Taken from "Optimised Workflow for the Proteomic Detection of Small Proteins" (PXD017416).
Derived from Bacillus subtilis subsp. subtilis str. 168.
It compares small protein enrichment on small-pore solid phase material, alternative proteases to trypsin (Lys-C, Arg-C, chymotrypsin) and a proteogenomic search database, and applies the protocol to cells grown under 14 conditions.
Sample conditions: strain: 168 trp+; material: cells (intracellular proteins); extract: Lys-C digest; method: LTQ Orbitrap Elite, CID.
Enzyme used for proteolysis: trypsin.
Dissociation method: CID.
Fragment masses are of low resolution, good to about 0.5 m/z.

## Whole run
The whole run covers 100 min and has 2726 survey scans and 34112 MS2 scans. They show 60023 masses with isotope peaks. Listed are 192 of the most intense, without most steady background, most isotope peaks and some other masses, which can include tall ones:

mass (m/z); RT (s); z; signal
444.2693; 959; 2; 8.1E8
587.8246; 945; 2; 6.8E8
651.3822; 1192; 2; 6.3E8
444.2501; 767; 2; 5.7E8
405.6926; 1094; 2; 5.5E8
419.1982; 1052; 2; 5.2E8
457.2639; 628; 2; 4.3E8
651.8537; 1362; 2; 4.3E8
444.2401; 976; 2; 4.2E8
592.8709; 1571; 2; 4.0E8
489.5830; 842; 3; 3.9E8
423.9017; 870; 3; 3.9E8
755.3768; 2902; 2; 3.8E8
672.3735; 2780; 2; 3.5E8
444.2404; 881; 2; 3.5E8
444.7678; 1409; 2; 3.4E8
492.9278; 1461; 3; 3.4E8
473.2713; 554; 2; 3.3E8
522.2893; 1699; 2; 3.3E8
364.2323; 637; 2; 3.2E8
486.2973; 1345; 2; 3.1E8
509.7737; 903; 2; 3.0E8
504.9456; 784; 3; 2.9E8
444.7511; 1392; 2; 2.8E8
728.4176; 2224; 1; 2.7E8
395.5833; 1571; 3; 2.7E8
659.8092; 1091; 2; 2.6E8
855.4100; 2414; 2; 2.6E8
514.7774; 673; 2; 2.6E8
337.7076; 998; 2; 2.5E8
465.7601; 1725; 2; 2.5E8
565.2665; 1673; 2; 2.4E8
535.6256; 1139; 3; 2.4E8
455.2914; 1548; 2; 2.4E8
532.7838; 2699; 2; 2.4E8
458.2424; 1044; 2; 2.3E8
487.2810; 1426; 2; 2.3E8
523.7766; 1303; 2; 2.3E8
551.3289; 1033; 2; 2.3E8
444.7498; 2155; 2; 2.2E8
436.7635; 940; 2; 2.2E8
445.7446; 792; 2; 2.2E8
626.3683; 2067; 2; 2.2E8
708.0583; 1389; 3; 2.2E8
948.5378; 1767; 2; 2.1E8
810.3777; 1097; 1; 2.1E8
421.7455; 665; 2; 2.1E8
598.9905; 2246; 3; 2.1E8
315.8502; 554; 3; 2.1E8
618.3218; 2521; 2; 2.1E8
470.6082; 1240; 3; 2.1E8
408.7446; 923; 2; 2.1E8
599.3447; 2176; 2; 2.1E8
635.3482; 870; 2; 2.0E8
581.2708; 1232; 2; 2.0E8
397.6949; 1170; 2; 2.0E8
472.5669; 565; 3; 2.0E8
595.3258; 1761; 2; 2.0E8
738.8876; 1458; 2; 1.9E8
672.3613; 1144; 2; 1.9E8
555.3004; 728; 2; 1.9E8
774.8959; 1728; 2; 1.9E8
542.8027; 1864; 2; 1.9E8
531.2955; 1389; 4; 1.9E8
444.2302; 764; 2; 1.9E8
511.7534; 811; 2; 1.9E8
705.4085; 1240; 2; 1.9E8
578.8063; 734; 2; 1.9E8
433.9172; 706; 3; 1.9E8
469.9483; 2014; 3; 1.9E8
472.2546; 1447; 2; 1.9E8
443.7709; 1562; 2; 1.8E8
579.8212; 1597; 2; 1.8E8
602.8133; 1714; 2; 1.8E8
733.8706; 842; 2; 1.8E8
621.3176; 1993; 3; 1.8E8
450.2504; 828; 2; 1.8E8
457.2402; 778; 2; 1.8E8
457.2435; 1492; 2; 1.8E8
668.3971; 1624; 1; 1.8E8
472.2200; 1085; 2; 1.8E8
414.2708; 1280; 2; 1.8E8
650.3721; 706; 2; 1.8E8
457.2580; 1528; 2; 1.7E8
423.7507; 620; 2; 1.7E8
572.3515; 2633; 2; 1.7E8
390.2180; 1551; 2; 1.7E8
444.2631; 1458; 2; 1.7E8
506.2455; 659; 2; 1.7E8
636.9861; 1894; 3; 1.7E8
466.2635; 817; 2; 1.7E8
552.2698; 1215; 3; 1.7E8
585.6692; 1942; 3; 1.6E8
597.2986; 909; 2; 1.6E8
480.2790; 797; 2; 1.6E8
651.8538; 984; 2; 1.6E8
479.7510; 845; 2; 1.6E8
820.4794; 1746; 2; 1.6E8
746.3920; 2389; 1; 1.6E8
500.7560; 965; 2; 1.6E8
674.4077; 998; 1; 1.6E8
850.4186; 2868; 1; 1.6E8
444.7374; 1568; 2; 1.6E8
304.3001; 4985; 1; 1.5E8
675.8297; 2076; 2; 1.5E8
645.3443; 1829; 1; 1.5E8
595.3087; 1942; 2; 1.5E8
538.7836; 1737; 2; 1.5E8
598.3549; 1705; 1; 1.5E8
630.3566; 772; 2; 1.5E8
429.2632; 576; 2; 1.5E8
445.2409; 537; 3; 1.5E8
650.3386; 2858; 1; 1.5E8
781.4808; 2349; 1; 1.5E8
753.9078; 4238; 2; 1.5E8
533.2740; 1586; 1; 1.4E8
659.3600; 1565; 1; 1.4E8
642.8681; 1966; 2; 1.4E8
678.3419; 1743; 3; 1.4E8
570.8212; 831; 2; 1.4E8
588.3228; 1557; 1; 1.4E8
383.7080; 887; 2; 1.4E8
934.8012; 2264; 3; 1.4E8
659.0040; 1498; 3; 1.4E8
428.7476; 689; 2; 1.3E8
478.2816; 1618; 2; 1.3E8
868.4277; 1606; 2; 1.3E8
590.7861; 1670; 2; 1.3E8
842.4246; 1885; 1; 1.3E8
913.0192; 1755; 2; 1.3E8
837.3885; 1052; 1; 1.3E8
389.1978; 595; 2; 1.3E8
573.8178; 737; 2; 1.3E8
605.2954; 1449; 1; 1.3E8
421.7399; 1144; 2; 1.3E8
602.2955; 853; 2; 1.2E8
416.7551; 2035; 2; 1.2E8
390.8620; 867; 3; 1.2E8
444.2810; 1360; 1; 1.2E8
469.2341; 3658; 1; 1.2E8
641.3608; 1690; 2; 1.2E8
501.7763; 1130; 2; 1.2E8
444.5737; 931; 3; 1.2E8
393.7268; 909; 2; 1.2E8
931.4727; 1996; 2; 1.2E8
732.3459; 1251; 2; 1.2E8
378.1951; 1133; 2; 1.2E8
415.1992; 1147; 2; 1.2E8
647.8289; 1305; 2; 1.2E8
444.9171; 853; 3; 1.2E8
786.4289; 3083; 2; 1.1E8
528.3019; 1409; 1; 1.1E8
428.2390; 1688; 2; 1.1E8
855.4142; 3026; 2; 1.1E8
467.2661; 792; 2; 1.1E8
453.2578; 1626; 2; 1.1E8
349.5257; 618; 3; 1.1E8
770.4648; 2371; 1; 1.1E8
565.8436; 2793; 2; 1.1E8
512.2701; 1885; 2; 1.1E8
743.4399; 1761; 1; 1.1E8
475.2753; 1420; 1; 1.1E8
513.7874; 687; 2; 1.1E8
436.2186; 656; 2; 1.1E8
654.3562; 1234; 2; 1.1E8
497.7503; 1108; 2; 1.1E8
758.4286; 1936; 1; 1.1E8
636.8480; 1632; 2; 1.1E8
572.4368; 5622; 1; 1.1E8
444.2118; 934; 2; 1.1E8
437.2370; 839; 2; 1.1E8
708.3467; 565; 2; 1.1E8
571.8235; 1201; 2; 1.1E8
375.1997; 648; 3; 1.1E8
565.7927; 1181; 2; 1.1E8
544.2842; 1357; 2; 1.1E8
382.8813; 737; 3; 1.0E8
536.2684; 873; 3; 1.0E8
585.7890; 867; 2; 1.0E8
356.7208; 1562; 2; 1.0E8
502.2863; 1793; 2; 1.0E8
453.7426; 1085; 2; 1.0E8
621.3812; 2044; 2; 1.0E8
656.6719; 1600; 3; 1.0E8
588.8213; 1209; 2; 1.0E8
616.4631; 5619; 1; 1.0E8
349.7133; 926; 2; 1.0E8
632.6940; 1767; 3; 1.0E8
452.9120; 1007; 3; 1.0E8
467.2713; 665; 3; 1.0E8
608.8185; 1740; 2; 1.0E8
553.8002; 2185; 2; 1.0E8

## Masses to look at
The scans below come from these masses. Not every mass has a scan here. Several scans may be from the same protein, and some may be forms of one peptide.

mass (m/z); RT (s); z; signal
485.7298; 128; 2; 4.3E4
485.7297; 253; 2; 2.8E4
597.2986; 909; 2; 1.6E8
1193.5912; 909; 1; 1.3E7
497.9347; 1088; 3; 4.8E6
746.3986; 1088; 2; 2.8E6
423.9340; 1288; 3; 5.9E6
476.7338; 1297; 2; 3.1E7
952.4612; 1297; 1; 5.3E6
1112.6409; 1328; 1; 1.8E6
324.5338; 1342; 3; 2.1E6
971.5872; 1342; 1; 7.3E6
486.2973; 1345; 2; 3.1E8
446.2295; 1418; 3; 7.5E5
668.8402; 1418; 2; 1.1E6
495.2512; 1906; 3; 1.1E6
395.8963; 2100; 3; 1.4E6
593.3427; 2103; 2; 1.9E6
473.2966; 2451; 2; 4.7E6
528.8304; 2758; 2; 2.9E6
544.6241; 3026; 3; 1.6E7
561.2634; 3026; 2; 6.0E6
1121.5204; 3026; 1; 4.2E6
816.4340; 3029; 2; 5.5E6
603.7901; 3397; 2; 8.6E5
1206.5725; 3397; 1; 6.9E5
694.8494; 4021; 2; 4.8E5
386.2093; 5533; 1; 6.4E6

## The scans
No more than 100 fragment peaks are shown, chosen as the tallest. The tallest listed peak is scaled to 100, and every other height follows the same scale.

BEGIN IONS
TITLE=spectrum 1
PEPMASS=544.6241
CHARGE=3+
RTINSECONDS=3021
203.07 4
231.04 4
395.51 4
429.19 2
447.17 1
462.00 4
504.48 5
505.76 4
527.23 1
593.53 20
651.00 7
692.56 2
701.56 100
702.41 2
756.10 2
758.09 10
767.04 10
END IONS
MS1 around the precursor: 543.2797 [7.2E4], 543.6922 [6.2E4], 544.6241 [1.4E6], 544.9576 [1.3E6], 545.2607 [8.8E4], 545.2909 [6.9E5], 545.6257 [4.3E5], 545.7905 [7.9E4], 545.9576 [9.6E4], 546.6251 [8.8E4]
Assignments: 395.51 y6++ | 593.53 y10++ | 651.00 y11++ | 701.56 y12++ | 767.04 y13++ | 231.04 b2 | 447.17 b4 | 692.56 y12-H2O++ | 758.09 y13-H2O++ | 429.19 b4-H2O | 203.07 a2
Best candidate: VMTDPIADMLTRIR
Assignment confidence: 0.90
From: Small ribosomal subunit protein uS8 (rpsH, P12879)

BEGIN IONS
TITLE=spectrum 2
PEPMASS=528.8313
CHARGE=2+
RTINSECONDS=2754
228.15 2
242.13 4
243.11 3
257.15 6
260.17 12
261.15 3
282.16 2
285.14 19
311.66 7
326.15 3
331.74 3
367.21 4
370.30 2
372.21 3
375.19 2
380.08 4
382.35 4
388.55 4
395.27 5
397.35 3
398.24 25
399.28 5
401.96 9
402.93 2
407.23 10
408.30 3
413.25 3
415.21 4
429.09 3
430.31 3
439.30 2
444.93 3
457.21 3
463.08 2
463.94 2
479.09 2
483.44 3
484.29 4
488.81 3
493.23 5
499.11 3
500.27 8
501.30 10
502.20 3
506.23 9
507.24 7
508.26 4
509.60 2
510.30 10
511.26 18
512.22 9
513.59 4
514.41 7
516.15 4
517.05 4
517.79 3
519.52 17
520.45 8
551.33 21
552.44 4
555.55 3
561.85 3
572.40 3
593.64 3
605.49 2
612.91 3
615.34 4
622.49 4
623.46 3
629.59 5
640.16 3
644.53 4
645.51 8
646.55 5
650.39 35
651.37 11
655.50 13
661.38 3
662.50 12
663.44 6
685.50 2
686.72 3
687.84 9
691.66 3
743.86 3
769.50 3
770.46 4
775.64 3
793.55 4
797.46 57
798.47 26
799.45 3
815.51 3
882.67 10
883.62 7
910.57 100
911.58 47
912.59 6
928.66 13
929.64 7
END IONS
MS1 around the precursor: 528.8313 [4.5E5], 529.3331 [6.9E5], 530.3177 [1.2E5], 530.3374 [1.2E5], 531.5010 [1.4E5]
Assignments: 260.17 y2 | 407.23 y3 | 506.23 y4 | 662.50 y5 | 282.16 b3 | 395.27 b4 | 551.33 b5 | 650.39 b6 | 797.46 b7 | 910.57 b8 | 928.66 y8-NH3 | 408.30 y3 M+1 | 552.44 b5 M+1 | 651.37 b6 M+1 | 663.44 y5 M+1 | 798.47 b7 M+1 | 911.58 b8 M+1 | 929.64 y8-NH3 M+1
Best candidate: [Gln->pyro-Glu]-QGIIRVFLK
Assignment confidence: 0.99
From: Small ribosomal subunit protein uS8 (rpsH, P12879)

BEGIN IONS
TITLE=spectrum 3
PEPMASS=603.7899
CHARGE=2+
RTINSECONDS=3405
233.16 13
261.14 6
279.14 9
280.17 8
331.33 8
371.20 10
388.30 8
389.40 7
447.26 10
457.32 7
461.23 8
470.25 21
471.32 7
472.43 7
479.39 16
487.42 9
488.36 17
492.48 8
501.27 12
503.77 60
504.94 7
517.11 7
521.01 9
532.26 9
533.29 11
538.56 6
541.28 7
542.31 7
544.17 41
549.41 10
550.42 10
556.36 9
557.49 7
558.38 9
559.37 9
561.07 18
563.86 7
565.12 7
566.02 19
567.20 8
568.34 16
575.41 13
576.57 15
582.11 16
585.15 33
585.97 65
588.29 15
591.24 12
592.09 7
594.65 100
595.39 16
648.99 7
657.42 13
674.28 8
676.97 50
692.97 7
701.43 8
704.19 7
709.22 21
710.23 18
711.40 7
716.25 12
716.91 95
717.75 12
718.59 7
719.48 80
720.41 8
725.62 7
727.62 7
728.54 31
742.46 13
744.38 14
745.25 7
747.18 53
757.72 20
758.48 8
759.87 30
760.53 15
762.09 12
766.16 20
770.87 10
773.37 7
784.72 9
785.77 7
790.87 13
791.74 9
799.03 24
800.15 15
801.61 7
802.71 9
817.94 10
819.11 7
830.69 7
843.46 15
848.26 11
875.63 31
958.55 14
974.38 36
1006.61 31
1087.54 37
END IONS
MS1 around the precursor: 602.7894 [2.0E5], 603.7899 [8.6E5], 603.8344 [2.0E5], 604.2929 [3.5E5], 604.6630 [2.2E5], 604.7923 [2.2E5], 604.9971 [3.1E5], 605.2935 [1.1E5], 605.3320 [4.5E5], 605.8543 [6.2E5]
Assignments: 233.16 y2 | 479.39 y4 | 550.42 y5 | 760.53 y7 | 875.63 y8 | 447.26 b4 | 544.17 b5 | 657.42 b6 | 728.54 b7 | 843.46 b8 | 974.38 b9 | 1087.54 b10 | 461.23 y4-H2O | 532.26 y5-H2O | 594.65 prec-H2O++
Best candidate: VMTDPIADMLT
Assignment confidence: 0.99
From: Small ribosomal subunit protein uS8 (rpsH, P12879)

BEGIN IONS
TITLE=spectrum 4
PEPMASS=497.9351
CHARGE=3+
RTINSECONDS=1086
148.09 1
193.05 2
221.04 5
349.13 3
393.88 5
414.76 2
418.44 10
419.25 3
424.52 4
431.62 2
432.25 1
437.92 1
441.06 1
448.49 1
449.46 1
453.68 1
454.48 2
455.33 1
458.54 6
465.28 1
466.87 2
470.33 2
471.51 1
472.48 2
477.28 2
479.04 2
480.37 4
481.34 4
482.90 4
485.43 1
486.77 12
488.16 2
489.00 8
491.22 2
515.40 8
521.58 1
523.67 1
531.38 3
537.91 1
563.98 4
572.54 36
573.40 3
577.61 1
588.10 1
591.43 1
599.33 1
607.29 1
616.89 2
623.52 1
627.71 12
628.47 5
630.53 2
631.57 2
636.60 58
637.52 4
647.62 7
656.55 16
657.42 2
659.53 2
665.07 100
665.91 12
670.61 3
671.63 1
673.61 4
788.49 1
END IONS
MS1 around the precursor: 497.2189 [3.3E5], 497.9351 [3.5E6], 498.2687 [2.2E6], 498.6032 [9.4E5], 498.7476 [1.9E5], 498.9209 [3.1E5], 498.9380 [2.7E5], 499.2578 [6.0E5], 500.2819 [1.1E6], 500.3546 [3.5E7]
Assignments: 418.44 y4 | 531.38 y5 | 393.88 y7++ | 458.54 y8++ | 515.40 y9++ | 572.54 y10++ | 636.60 y11++ | 665.07 y12++ | 221.04 b2 | 349.13 b3 | 481.34 b8++ | 616.89 b11++ | 673.61 b12++ | 627.71 y11-H2O++ or y11-NH3++ | 419.25 y4 M+1
Best candidate: YGQNNERVITGLK
Assignment confidence: 0.99
From: Small ribosomal subunit protein uS8 (rpsH, P12879)

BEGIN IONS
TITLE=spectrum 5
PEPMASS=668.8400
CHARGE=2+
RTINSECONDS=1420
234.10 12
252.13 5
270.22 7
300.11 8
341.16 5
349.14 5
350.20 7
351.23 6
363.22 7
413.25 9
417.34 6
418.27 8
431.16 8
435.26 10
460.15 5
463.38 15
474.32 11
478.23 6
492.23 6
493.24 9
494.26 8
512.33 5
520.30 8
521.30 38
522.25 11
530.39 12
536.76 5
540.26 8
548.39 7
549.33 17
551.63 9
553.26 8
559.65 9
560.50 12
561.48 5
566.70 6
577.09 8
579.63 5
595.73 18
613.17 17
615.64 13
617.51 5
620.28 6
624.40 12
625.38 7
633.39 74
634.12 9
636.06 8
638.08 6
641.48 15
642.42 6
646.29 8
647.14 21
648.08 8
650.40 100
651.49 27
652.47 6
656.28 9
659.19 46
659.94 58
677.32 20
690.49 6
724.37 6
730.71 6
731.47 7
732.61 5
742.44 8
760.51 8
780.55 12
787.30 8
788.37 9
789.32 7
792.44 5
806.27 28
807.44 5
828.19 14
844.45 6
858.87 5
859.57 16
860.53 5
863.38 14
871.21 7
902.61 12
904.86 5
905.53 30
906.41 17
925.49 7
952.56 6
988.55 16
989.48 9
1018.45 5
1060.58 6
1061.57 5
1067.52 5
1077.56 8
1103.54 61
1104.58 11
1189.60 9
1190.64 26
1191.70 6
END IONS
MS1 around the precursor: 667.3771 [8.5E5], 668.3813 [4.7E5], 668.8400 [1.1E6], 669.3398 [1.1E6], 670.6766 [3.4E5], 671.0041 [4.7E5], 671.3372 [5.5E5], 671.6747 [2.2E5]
Assignments: 234.10 y2 | 349.14 y3 | 478.23 y4 | 724.37 y6 | 952.56 y8 | 1067.52 y9 | 270.22 b2 | 760.51 b6 | 859.57 b7 | 988.55 b8 | 1103.54 b9 | 1190.64 b10 | 460.15 y4-H2O | 252.13 b2-H2O | 742.44 b6-H2O | 659.94 prec-H2O++ | 860.53 b7 M+1 | 989.48 b8 M+1 | 1104.58 b9 M+1 | 1191.70 b10 M+1
Best candidate: IRDVEFVEDSK
Assignment confidence: 0.99
From: Small ribosomal subunit protein uS8 (rpsH, P12879)

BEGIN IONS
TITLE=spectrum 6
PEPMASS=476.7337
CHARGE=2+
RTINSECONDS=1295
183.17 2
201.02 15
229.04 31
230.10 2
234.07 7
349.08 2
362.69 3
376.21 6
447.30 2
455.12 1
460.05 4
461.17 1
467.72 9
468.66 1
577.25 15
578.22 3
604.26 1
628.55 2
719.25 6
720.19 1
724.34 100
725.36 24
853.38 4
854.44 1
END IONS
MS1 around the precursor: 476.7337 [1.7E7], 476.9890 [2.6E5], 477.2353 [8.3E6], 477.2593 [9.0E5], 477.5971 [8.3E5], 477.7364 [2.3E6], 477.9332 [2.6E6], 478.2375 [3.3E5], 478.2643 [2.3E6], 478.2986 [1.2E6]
Compared with scan 5, this peptide measures about 384.21 Da lighter. Shared peaks include that scan's y2 and y6. Moved by the same mass: that scan's b6 to 376.21 (b3 here), b8 to 604.26 (b5 here), b9 to 719.25 (b6 here).
Assignments: 234.07 y2 | 577.25 y5 | 724.34 y6 | 362.69 y6++ | 853.38 y7 | 229.04 b2 | 376.21 b3 | 604.26 b5 | 719.25 b6 | 460.05 y4-H2O | 201.02 a2 | 467.72 prec-H2O++ | 578.22 y5 M+1 | 720.19 b6 M+1 | 725.36 y6 M+1 | 854.44 y7 M+1
Best candidate: VEFVEDSK
Assignment confidence: 0.99
From: Small ribosomal subunit protein uS8 (rpsH, P12879)

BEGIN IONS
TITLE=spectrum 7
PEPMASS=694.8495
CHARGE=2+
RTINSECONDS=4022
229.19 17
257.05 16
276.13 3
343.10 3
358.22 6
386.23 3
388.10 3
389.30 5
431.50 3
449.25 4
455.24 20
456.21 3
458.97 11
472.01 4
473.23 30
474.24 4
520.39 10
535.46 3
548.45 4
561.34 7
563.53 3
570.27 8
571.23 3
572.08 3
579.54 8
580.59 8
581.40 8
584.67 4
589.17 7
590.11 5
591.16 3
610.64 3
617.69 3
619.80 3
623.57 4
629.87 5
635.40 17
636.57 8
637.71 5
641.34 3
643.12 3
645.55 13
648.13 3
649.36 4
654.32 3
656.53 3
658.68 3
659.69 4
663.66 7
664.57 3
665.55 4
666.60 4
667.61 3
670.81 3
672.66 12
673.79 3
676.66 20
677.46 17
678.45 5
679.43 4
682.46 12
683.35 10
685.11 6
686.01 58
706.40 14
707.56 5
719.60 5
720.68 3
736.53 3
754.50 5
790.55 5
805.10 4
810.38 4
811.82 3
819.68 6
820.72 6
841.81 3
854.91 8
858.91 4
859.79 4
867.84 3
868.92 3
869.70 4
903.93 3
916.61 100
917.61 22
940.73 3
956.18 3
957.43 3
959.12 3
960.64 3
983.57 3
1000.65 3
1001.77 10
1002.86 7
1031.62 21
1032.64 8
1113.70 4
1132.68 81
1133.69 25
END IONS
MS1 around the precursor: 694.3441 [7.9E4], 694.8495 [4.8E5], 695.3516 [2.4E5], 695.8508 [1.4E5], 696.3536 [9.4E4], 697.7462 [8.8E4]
Assignments: 276.13 y2 | 389.30 y3 | 520.39 y4 | 635.40 y5 | 706.40 y6 | 916.61 y8 | 458.97 y8++ | 1031.62 y9 | 1132.68 y10 | 257.05 b2 | 358.22 b3 | 473.23 b4 | 570.27 b5 | 754.50 b7 | 455.24 b4-H2O | 229.19 a2 | 686.01 prec-H2O++ | 456.21 b4-H2O M+1 | 474.24 b4 M+1 | 571.23 b5 M+1 | 636.57 y5 M+1 | 707.56 y6 M+1 | 917.61 y8 M+1 | 1032.64 y9 M+1 | 1133.69 y10 M+1
Best candidate: [Delta:H(2)C(2)]-VMTDPIADMLTR
Assignment confidence: 0.65
Other possibilities: other (confidence 0.35)
From: Small ribosomal subunit protein uS8 (rpsH, P12879), if the peptide is right

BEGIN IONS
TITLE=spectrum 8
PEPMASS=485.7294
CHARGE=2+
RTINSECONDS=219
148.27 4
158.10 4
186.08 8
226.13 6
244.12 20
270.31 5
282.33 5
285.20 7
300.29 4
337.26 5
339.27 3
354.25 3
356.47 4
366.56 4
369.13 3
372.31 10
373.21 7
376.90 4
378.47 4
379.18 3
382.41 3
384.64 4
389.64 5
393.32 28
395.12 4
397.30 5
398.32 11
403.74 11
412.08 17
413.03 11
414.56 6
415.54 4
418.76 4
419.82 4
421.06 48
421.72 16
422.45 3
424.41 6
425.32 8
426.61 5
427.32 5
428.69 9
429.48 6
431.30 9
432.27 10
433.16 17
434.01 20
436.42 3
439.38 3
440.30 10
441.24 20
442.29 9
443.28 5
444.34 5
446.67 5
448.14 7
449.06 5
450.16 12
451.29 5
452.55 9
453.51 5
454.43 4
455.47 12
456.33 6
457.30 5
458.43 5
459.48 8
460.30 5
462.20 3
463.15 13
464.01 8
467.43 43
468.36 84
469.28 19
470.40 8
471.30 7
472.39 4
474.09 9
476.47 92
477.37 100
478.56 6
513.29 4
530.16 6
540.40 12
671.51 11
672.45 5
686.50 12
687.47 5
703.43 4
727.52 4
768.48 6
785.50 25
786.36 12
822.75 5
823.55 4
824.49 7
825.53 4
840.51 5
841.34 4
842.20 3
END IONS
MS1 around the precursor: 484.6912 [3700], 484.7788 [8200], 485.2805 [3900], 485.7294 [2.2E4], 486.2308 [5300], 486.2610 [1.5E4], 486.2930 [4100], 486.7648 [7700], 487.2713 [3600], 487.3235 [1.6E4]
Assignments: 148.27 y1 | 285.20 y2 | 441.24 y3 | 540.40 y4 | 671.51 y5 | 785.50 y6 | 393.32 y6++ | 300.29 b3 | 431.30 b4 | 686.50 b6 | 513.29 b5-NH3 | 158.10 a2 | 476.47 prec-H2O++ | 672.45 y5 M+1 | 687.47 b6 M+1 | 786.36 y6 M+1
Best candidate: NANMVRHE
Assignment confidence: 0.99
From: Small ribosomal subunit protein uS8 (rpsH, P12879)

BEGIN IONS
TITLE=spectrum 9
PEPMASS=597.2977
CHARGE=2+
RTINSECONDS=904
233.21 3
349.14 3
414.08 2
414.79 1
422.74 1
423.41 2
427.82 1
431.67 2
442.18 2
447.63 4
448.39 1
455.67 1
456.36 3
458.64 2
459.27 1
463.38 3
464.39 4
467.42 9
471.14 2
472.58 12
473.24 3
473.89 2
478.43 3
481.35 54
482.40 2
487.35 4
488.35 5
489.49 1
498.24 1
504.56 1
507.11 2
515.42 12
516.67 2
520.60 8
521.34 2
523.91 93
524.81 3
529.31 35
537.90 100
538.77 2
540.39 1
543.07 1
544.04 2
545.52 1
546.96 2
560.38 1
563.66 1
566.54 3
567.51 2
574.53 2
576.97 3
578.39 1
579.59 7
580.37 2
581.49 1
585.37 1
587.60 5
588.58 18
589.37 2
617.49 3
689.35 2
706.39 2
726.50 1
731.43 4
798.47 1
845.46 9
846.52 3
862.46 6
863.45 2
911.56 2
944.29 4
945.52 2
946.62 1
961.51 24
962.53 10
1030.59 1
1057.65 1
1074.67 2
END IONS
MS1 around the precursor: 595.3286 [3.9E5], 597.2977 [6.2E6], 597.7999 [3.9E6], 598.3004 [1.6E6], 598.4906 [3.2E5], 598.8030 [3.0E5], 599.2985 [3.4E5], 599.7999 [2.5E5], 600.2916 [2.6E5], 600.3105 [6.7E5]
Against scan 4, the neutral mass is about 298.20 Da lighter. Shared peaks include scan 4's b3 and b8++. Shifted by that mass, divided by the ion's charge: scan 4's y5 to 233.21 (y2 here), y11++ to 487.35 (y8++ here).
Assignments: 233.21 y2 | 488.35 y4 | 617.49 y5 | 731.43 y6 | 845.46 y7 | 487.35 y8++ | 349.14 b3 | 862.46 b7 | 961.51 b8 | 481.35 b8++ | 1074.67 b9 | 537.90 b9++ | 588.58 prec-H2O++ | 489.49 y4 M+1 | 846.52 y7 M+1 | 863.45 b7 M+1 | 962.53 b8 M+1
Best candidate: YGQNNERVIT
Assignment confidence: 0.99
From: Small ribosomal subunit protein uS8 (rpsH, P12879)

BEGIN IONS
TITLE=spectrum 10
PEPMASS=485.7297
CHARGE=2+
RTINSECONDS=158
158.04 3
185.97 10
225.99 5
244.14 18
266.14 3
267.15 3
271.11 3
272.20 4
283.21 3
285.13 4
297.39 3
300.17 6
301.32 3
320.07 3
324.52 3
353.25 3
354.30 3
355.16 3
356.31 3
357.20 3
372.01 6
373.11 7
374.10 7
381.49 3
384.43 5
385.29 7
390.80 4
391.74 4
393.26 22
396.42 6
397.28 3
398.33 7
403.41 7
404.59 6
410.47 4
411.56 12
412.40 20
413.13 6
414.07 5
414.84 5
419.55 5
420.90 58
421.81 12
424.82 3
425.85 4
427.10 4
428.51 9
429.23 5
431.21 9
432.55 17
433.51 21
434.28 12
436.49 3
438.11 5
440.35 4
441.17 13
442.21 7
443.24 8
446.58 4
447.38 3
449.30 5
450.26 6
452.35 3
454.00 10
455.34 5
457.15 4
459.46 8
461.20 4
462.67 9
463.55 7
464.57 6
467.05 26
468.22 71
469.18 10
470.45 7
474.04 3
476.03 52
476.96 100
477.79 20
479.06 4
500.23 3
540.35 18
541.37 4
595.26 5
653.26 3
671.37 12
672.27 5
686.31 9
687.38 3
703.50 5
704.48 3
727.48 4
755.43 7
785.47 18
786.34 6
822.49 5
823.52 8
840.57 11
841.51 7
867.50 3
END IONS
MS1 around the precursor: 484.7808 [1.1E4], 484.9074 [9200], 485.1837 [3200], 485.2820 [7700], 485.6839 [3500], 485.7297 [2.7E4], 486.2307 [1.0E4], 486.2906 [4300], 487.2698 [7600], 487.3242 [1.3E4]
Same precursor as scan 8. Recurring here: scan 8's b4, b6, y2, y3, y4, y5, y6 and y6++.
Assignments: 285.13 y2 | 441.17 y3 | 540.35 y4 | 671.37 y5 | 785.47 y6 | 393.26 y6++ | 185.97 b2 | 300.17 b3 | 431.21 b4 | 686.31 b6 | 823.52 b7 | 412.40 b7++ | 283.21 b3-NH3 | 413.13 b4-H2O | 158.04 a2 | 272.20 a3 | 476.96 prec-H2O++ | 541.37 y4 M+1 | 672.27 y5 M+1 | 687.38 b6 M+1 | 786.34 y6 M+1
Best candidate: NANMVRHE
Assignment confidence: 0.99
From: Small ribosomal subunit protein uS8 (rpsH, P12879)

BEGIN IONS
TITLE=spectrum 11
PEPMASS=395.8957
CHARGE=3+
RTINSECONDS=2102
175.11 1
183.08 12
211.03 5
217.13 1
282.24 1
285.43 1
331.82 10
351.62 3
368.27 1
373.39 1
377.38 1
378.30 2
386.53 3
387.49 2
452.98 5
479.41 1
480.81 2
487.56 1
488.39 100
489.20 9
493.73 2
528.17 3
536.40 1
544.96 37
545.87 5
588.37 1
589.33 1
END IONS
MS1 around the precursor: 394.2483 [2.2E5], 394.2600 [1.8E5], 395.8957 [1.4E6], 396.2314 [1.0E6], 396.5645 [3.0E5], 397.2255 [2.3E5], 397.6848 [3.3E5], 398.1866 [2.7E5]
Assignments: 452.98 y7++ | 488.39 y8++ | 544.96 y9++ | 211.03 b2 | 528.17 b5 | 183.08 a2
Best candidate: PIADMLTRIR
Assignment confidence: 0.95
From: Small ribosomal subunit protein uS8 (rpsH, P12879)

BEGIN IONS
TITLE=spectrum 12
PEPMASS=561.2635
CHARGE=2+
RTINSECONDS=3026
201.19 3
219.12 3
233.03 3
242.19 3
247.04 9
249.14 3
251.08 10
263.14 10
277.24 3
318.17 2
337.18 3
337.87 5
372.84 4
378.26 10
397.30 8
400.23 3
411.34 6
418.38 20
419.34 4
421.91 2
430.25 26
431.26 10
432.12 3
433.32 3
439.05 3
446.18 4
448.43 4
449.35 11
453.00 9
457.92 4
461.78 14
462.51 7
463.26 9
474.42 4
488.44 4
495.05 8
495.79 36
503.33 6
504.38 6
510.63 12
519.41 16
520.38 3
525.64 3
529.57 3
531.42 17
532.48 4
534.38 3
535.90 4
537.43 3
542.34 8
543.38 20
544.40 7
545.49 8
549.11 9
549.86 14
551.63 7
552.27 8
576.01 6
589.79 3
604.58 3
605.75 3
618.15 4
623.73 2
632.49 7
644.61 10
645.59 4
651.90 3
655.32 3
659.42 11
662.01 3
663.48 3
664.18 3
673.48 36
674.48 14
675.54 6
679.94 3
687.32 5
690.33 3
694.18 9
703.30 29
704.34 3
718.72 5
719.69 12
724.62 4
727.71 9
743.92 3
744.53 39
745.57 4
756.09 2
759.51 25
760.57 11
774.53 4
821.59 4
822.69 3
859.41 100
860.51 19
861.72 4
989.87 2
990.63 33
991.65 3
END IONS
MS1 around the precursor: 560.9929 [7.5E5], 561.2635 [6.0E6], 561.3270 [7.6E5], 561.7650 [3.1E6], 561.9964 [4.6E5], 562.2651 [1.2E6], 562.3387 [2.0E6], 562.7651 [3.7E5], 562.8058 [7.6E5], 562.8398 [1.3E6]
Assignments: 263.14 y2 | 378.26 y3 | 449.35 y4 | 659.42 y6 | 774.53 y7 | 247.04 b2 | 463.26 b4 | 673.48 b6 | 744.53 b7 | 859.41 b8 | 990.63 b9 | 542.34 b5-H2O | 655.32 b6-H2O | 219.12 a2 | 674.48 b6 M+1 | 745.57 b7 M+1 | 860.51 b8 M+1 | 991.65 b9 M+1
Best candidate: VM[Oxidation]TDPIADML
Assignment confidence: 0.99
From: Small ribosomal subunit protein uS8 (rpsH, P12879)

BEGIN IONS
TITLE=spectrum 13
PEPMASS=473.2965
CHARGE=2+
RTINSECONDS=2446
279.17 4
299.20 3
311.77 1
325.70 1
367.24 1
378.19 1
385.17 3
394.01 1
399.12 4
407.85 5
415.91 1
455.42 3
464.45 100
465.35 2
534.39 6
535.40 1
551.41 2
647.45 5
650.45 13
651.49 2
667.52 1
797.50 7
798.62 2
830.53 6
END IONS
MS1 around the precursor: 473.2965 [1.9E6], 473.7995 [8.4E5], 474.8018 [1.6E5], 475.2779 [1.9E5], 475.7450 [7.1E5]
Assignments: 279.17 y2 | 534.39 y4 | 647.45 y5 | 299.20 b3 | 667.52 b6 | 407.85 b7++ | 650.45 b6-NH3 | 797.50 b7-NH3 | 464.45 prec-H2O++ | 535.40 y4 M+1 | 651.49 b6-NH3 M+1 | 798.62 b7-NH3 M+1
Best candidate: QGIIRVFL
Assignment confidence: 0.99
From: Small ribosomal subunit protein uS8 (rpsH, P12879)

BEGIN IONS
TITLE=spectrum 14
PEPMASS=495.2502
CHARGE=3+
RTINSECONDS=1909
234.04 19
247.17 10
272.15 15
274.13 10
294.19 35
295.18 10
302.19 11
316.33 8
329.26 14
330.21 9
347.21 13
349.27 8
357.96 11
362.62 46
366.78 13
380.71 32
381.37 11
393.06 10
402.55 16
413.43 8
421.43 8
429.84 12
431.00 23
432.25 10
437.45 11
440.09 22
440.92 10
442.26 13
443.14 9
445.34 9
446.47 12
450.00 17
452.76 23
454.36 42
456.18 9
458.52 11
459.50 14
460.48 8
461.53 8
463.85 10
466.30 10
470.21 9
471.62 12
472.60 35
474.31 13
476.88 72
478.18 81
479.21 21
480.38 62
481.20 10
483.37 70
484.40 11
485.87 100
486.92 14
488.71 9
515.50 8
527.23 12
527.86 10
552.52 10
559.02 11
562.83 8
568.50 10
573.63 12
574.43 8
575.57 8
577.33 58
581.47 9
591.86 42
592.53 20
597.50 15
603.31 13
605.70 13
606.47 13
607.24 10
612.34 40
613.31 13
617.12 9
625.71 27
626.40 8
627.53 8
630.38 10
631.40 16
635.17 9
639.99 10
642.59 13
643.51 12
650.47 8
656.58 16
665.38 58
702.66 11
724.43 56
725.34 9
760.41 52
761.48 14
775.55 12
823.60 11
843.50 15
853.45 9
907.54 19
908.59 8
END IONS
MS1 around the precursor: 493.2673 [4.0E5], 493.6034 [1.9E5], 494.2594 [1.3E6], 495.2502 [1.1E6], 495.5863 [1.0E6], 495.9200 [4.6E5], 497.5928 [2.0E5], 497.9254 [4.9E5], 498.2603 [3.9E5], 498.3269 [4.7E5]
Compared with scan 5, this peptide measures about 147.06 Da heavier. The peaks in common include scan 5's y2, y3, y4 and y6. Shifted by that mass: that scan's b6 to 907.54 (b7 here).
Assignments: 234.04 y2 | 349.27 y3 | 478.18 y4 | 577.33 y5 | 724.43 y6 | 362.62 y6++ | 853.45 y7 | 476.88 y8++ | 612.34 y10++ | 631.40 b5 | 316.33 b5++ | 760.41 b6 | 380.71 b6++ | 907.54 b7 | 454.36 b7++ | 568.50 b9++ | 479.21 y4 M+1 | 725.34 y6 M+1 | 761.48 b6 M+1 | 908.59 b7 M+1
Best candidate: FIRDVEFVEDSK
Assignment confidence: 0.99
From: Small ribosomal subunit protein uS8 (rpsH, P12879)

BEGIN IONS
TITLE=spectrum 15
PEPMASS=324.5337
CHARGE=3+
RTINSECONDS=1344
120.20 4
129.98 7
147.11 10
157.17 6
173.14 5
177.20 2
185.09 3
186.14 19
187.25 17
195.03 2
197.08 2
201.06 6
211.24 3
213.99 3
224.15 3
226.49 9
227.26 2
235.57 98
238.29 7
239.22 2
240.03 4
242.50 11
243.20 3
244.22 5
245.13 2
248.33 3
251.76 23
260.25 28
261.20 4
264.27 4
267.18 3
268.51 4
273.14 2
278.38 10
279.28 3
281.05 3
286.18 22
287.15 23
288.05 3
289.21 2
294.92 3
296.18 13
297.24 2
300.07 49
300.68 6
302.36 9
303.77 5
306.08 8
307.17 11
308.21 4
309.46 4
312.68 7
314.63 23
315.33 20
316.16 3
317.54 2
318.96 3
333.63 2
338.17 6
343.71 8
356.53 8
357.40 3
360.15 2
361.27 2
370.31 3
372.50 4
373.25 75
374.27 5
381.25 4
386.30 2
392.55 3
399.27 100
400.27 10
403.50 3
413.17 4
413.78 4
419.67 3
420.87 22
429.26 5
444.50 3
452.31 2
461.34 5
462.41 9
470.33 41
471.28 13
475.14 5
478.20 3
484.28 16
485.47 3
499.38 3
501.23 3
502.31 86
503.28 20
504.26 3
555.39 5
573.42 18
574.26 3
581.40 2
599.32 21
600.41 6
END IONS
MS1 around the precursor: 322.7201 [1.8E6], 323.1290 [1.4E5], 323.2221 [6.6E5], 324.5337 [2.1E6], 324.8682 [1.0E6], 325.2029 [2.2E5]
Assignments: 147.11 y1 | 260.25 y2 | 373.25 y3 | 502.31 y4 | 251.76 y4++ | 573.42 y5 | 287.15 y5++ | 286.18 b2 | 399.27 b3 | 470.33 b4 | 235.57 b4++ | 599.32 b5 | 300.07 b5++ | 278.38 y5-H2O++ | 374.27 y3 M+1 | 400.27 b3 M+1 | 471.28 b4 M+1 | 503.28 y4 M+1 | 574.26 y5 M+1 | 600.41 b5 M+1
Best candidate: REIAEILK
Assignment confidence: 0.99
From: Small ribosomal subunit protein uS8 (rpsH, P12879)

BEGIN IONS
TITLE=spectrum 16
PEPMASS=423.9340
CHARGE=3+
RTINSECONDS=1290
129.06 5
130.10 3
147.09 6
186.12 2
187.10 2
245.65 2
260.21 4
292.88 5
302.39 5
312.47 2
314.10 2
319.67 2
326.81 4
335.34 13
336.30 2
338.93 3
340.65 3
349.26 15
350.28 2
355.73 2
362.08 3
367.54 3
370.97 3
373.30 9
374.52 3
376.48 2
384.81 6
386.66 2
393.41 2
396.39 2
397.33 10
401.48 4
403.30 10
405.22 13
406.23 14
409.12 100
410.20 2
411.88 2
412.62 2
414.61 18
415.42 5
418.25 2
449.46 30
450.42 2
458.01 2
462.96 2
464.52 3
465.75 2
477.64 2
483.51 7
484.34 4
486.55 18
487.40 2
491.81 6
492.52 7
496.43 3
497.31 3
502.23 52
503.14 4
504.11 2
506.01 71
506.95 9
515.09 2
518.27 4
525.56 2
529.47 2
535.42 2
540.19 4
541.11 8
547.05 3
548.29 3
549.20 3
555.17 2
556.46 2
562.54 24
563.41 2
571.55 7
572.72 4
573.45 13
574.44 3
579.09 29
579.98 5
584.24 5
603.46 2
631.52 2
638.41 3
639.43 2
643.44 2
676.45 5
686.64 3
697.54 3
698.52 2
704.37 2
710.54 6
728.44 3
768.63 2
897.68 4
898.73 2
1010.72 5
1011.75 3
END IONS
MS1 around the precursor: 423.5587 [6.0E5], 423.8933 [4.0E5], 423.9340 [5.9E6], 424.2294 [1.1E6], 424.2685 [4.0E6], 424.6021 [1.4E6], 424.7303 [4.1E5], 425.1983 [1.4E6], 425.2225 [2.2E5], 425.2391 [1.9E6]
Assignments: 147.09 y1 | 260.21 y2 | 373.30 y3 | 502.23 y4 | 573.45 y5 | 579.09 y9++ | 584.24 b4 | 697.54 b5 | 349.26 b5++ | 449.46 b7++ | 506.01 b8++ | 562.54 b9++ | 503.14 y4 M+1 | 574.44 y5 M+1 | 698.52 b5 M+1
Best candidate: LKRE[Carbamidomethyl]IAEILK
Assignment confidence: 0.45
Other possibilities: LK[Carbamidomethyl]REIAEILK (confidence 0.30); other (confidence 0.25)
From: Small ribosomal subunit protein uS8 (rpsH, P12879), if the peptide is right

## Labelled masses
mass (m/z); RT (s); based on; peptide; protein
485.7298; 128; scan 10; NANMVRHE; rpsH
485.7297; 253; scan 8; NANMVRHE; rpsH
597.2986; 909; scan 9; YGQNNERVIT; rpsH
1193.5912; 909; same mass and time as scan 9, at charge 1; YGQNNERVIT; rpsH
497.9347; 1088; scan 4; YGQNNERVITGLK; rpsH
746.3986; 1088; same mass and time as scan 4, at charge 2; YGQNNERVITGLK; rpsH
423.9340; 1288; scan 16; LKRE[Carbamidomethyl]IAEILK (only a guess); rpsH, if the peptide is right
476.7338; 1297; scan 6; VEFVEDSK; rpsH
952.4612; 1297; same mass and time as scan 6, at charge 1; VEFVEDSK; rpsH
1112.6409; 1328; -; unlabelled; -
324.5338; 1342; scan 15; REIAEILK; rpsH
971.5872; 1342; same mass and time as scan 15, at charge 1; REIAEILK; rpsH
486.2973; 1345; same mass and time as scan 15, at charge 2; REIAEILK; rpsH
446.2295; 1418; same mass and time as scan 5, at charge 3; IRDVEFVEDSK; rpsH
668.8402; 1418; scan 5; IRDVEFVEDSK; rpsH
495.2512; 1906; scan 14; FIRDVEFVEDSK; rpsH
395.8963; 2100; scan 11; PIADMLTRIR; rpsH
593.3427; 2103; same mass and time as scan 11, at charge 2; PIADMLTRIR; rpsH
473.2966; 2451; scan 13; QGIIRVFL; rpsH
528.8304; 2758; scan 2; [Gln->pyro-Glu]-QGIIRVFLK; rpsH
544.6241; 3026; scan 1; VMTDPIADMLTRIR; rpsH
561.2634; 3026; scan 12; VM[Oxidation]TDPIADML; rpsH
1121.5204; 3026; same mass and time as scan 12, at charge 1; VM[Oxidation]TDPIADML; rpsH
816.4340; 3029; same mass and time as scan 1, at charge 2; VMTDPIADMLTRIR; rpsH
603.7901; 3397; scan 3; VMTDPIADMLT; rpsH
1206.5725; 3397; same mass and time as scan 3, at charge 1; VMTDPIADMLT; rpsH
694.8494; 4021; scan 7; [Delta:H(2)C(2)]-VMTDPIADMLTR (uncertain); rpsH, if the peptide is right
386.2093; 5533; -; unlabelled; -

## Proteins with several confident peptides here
- Scans 1, 2, 3, 4, 5, 6, 8, 9, 10, 11, 12, 13, 14 and 15: 13 peptides of Small ribosomal subunit protein uS8 (rpsH, P12879). These scans cover residues 2-23, 34-41 and 45-78 of its 132 residues. Scans 7 and 16 may belong here too.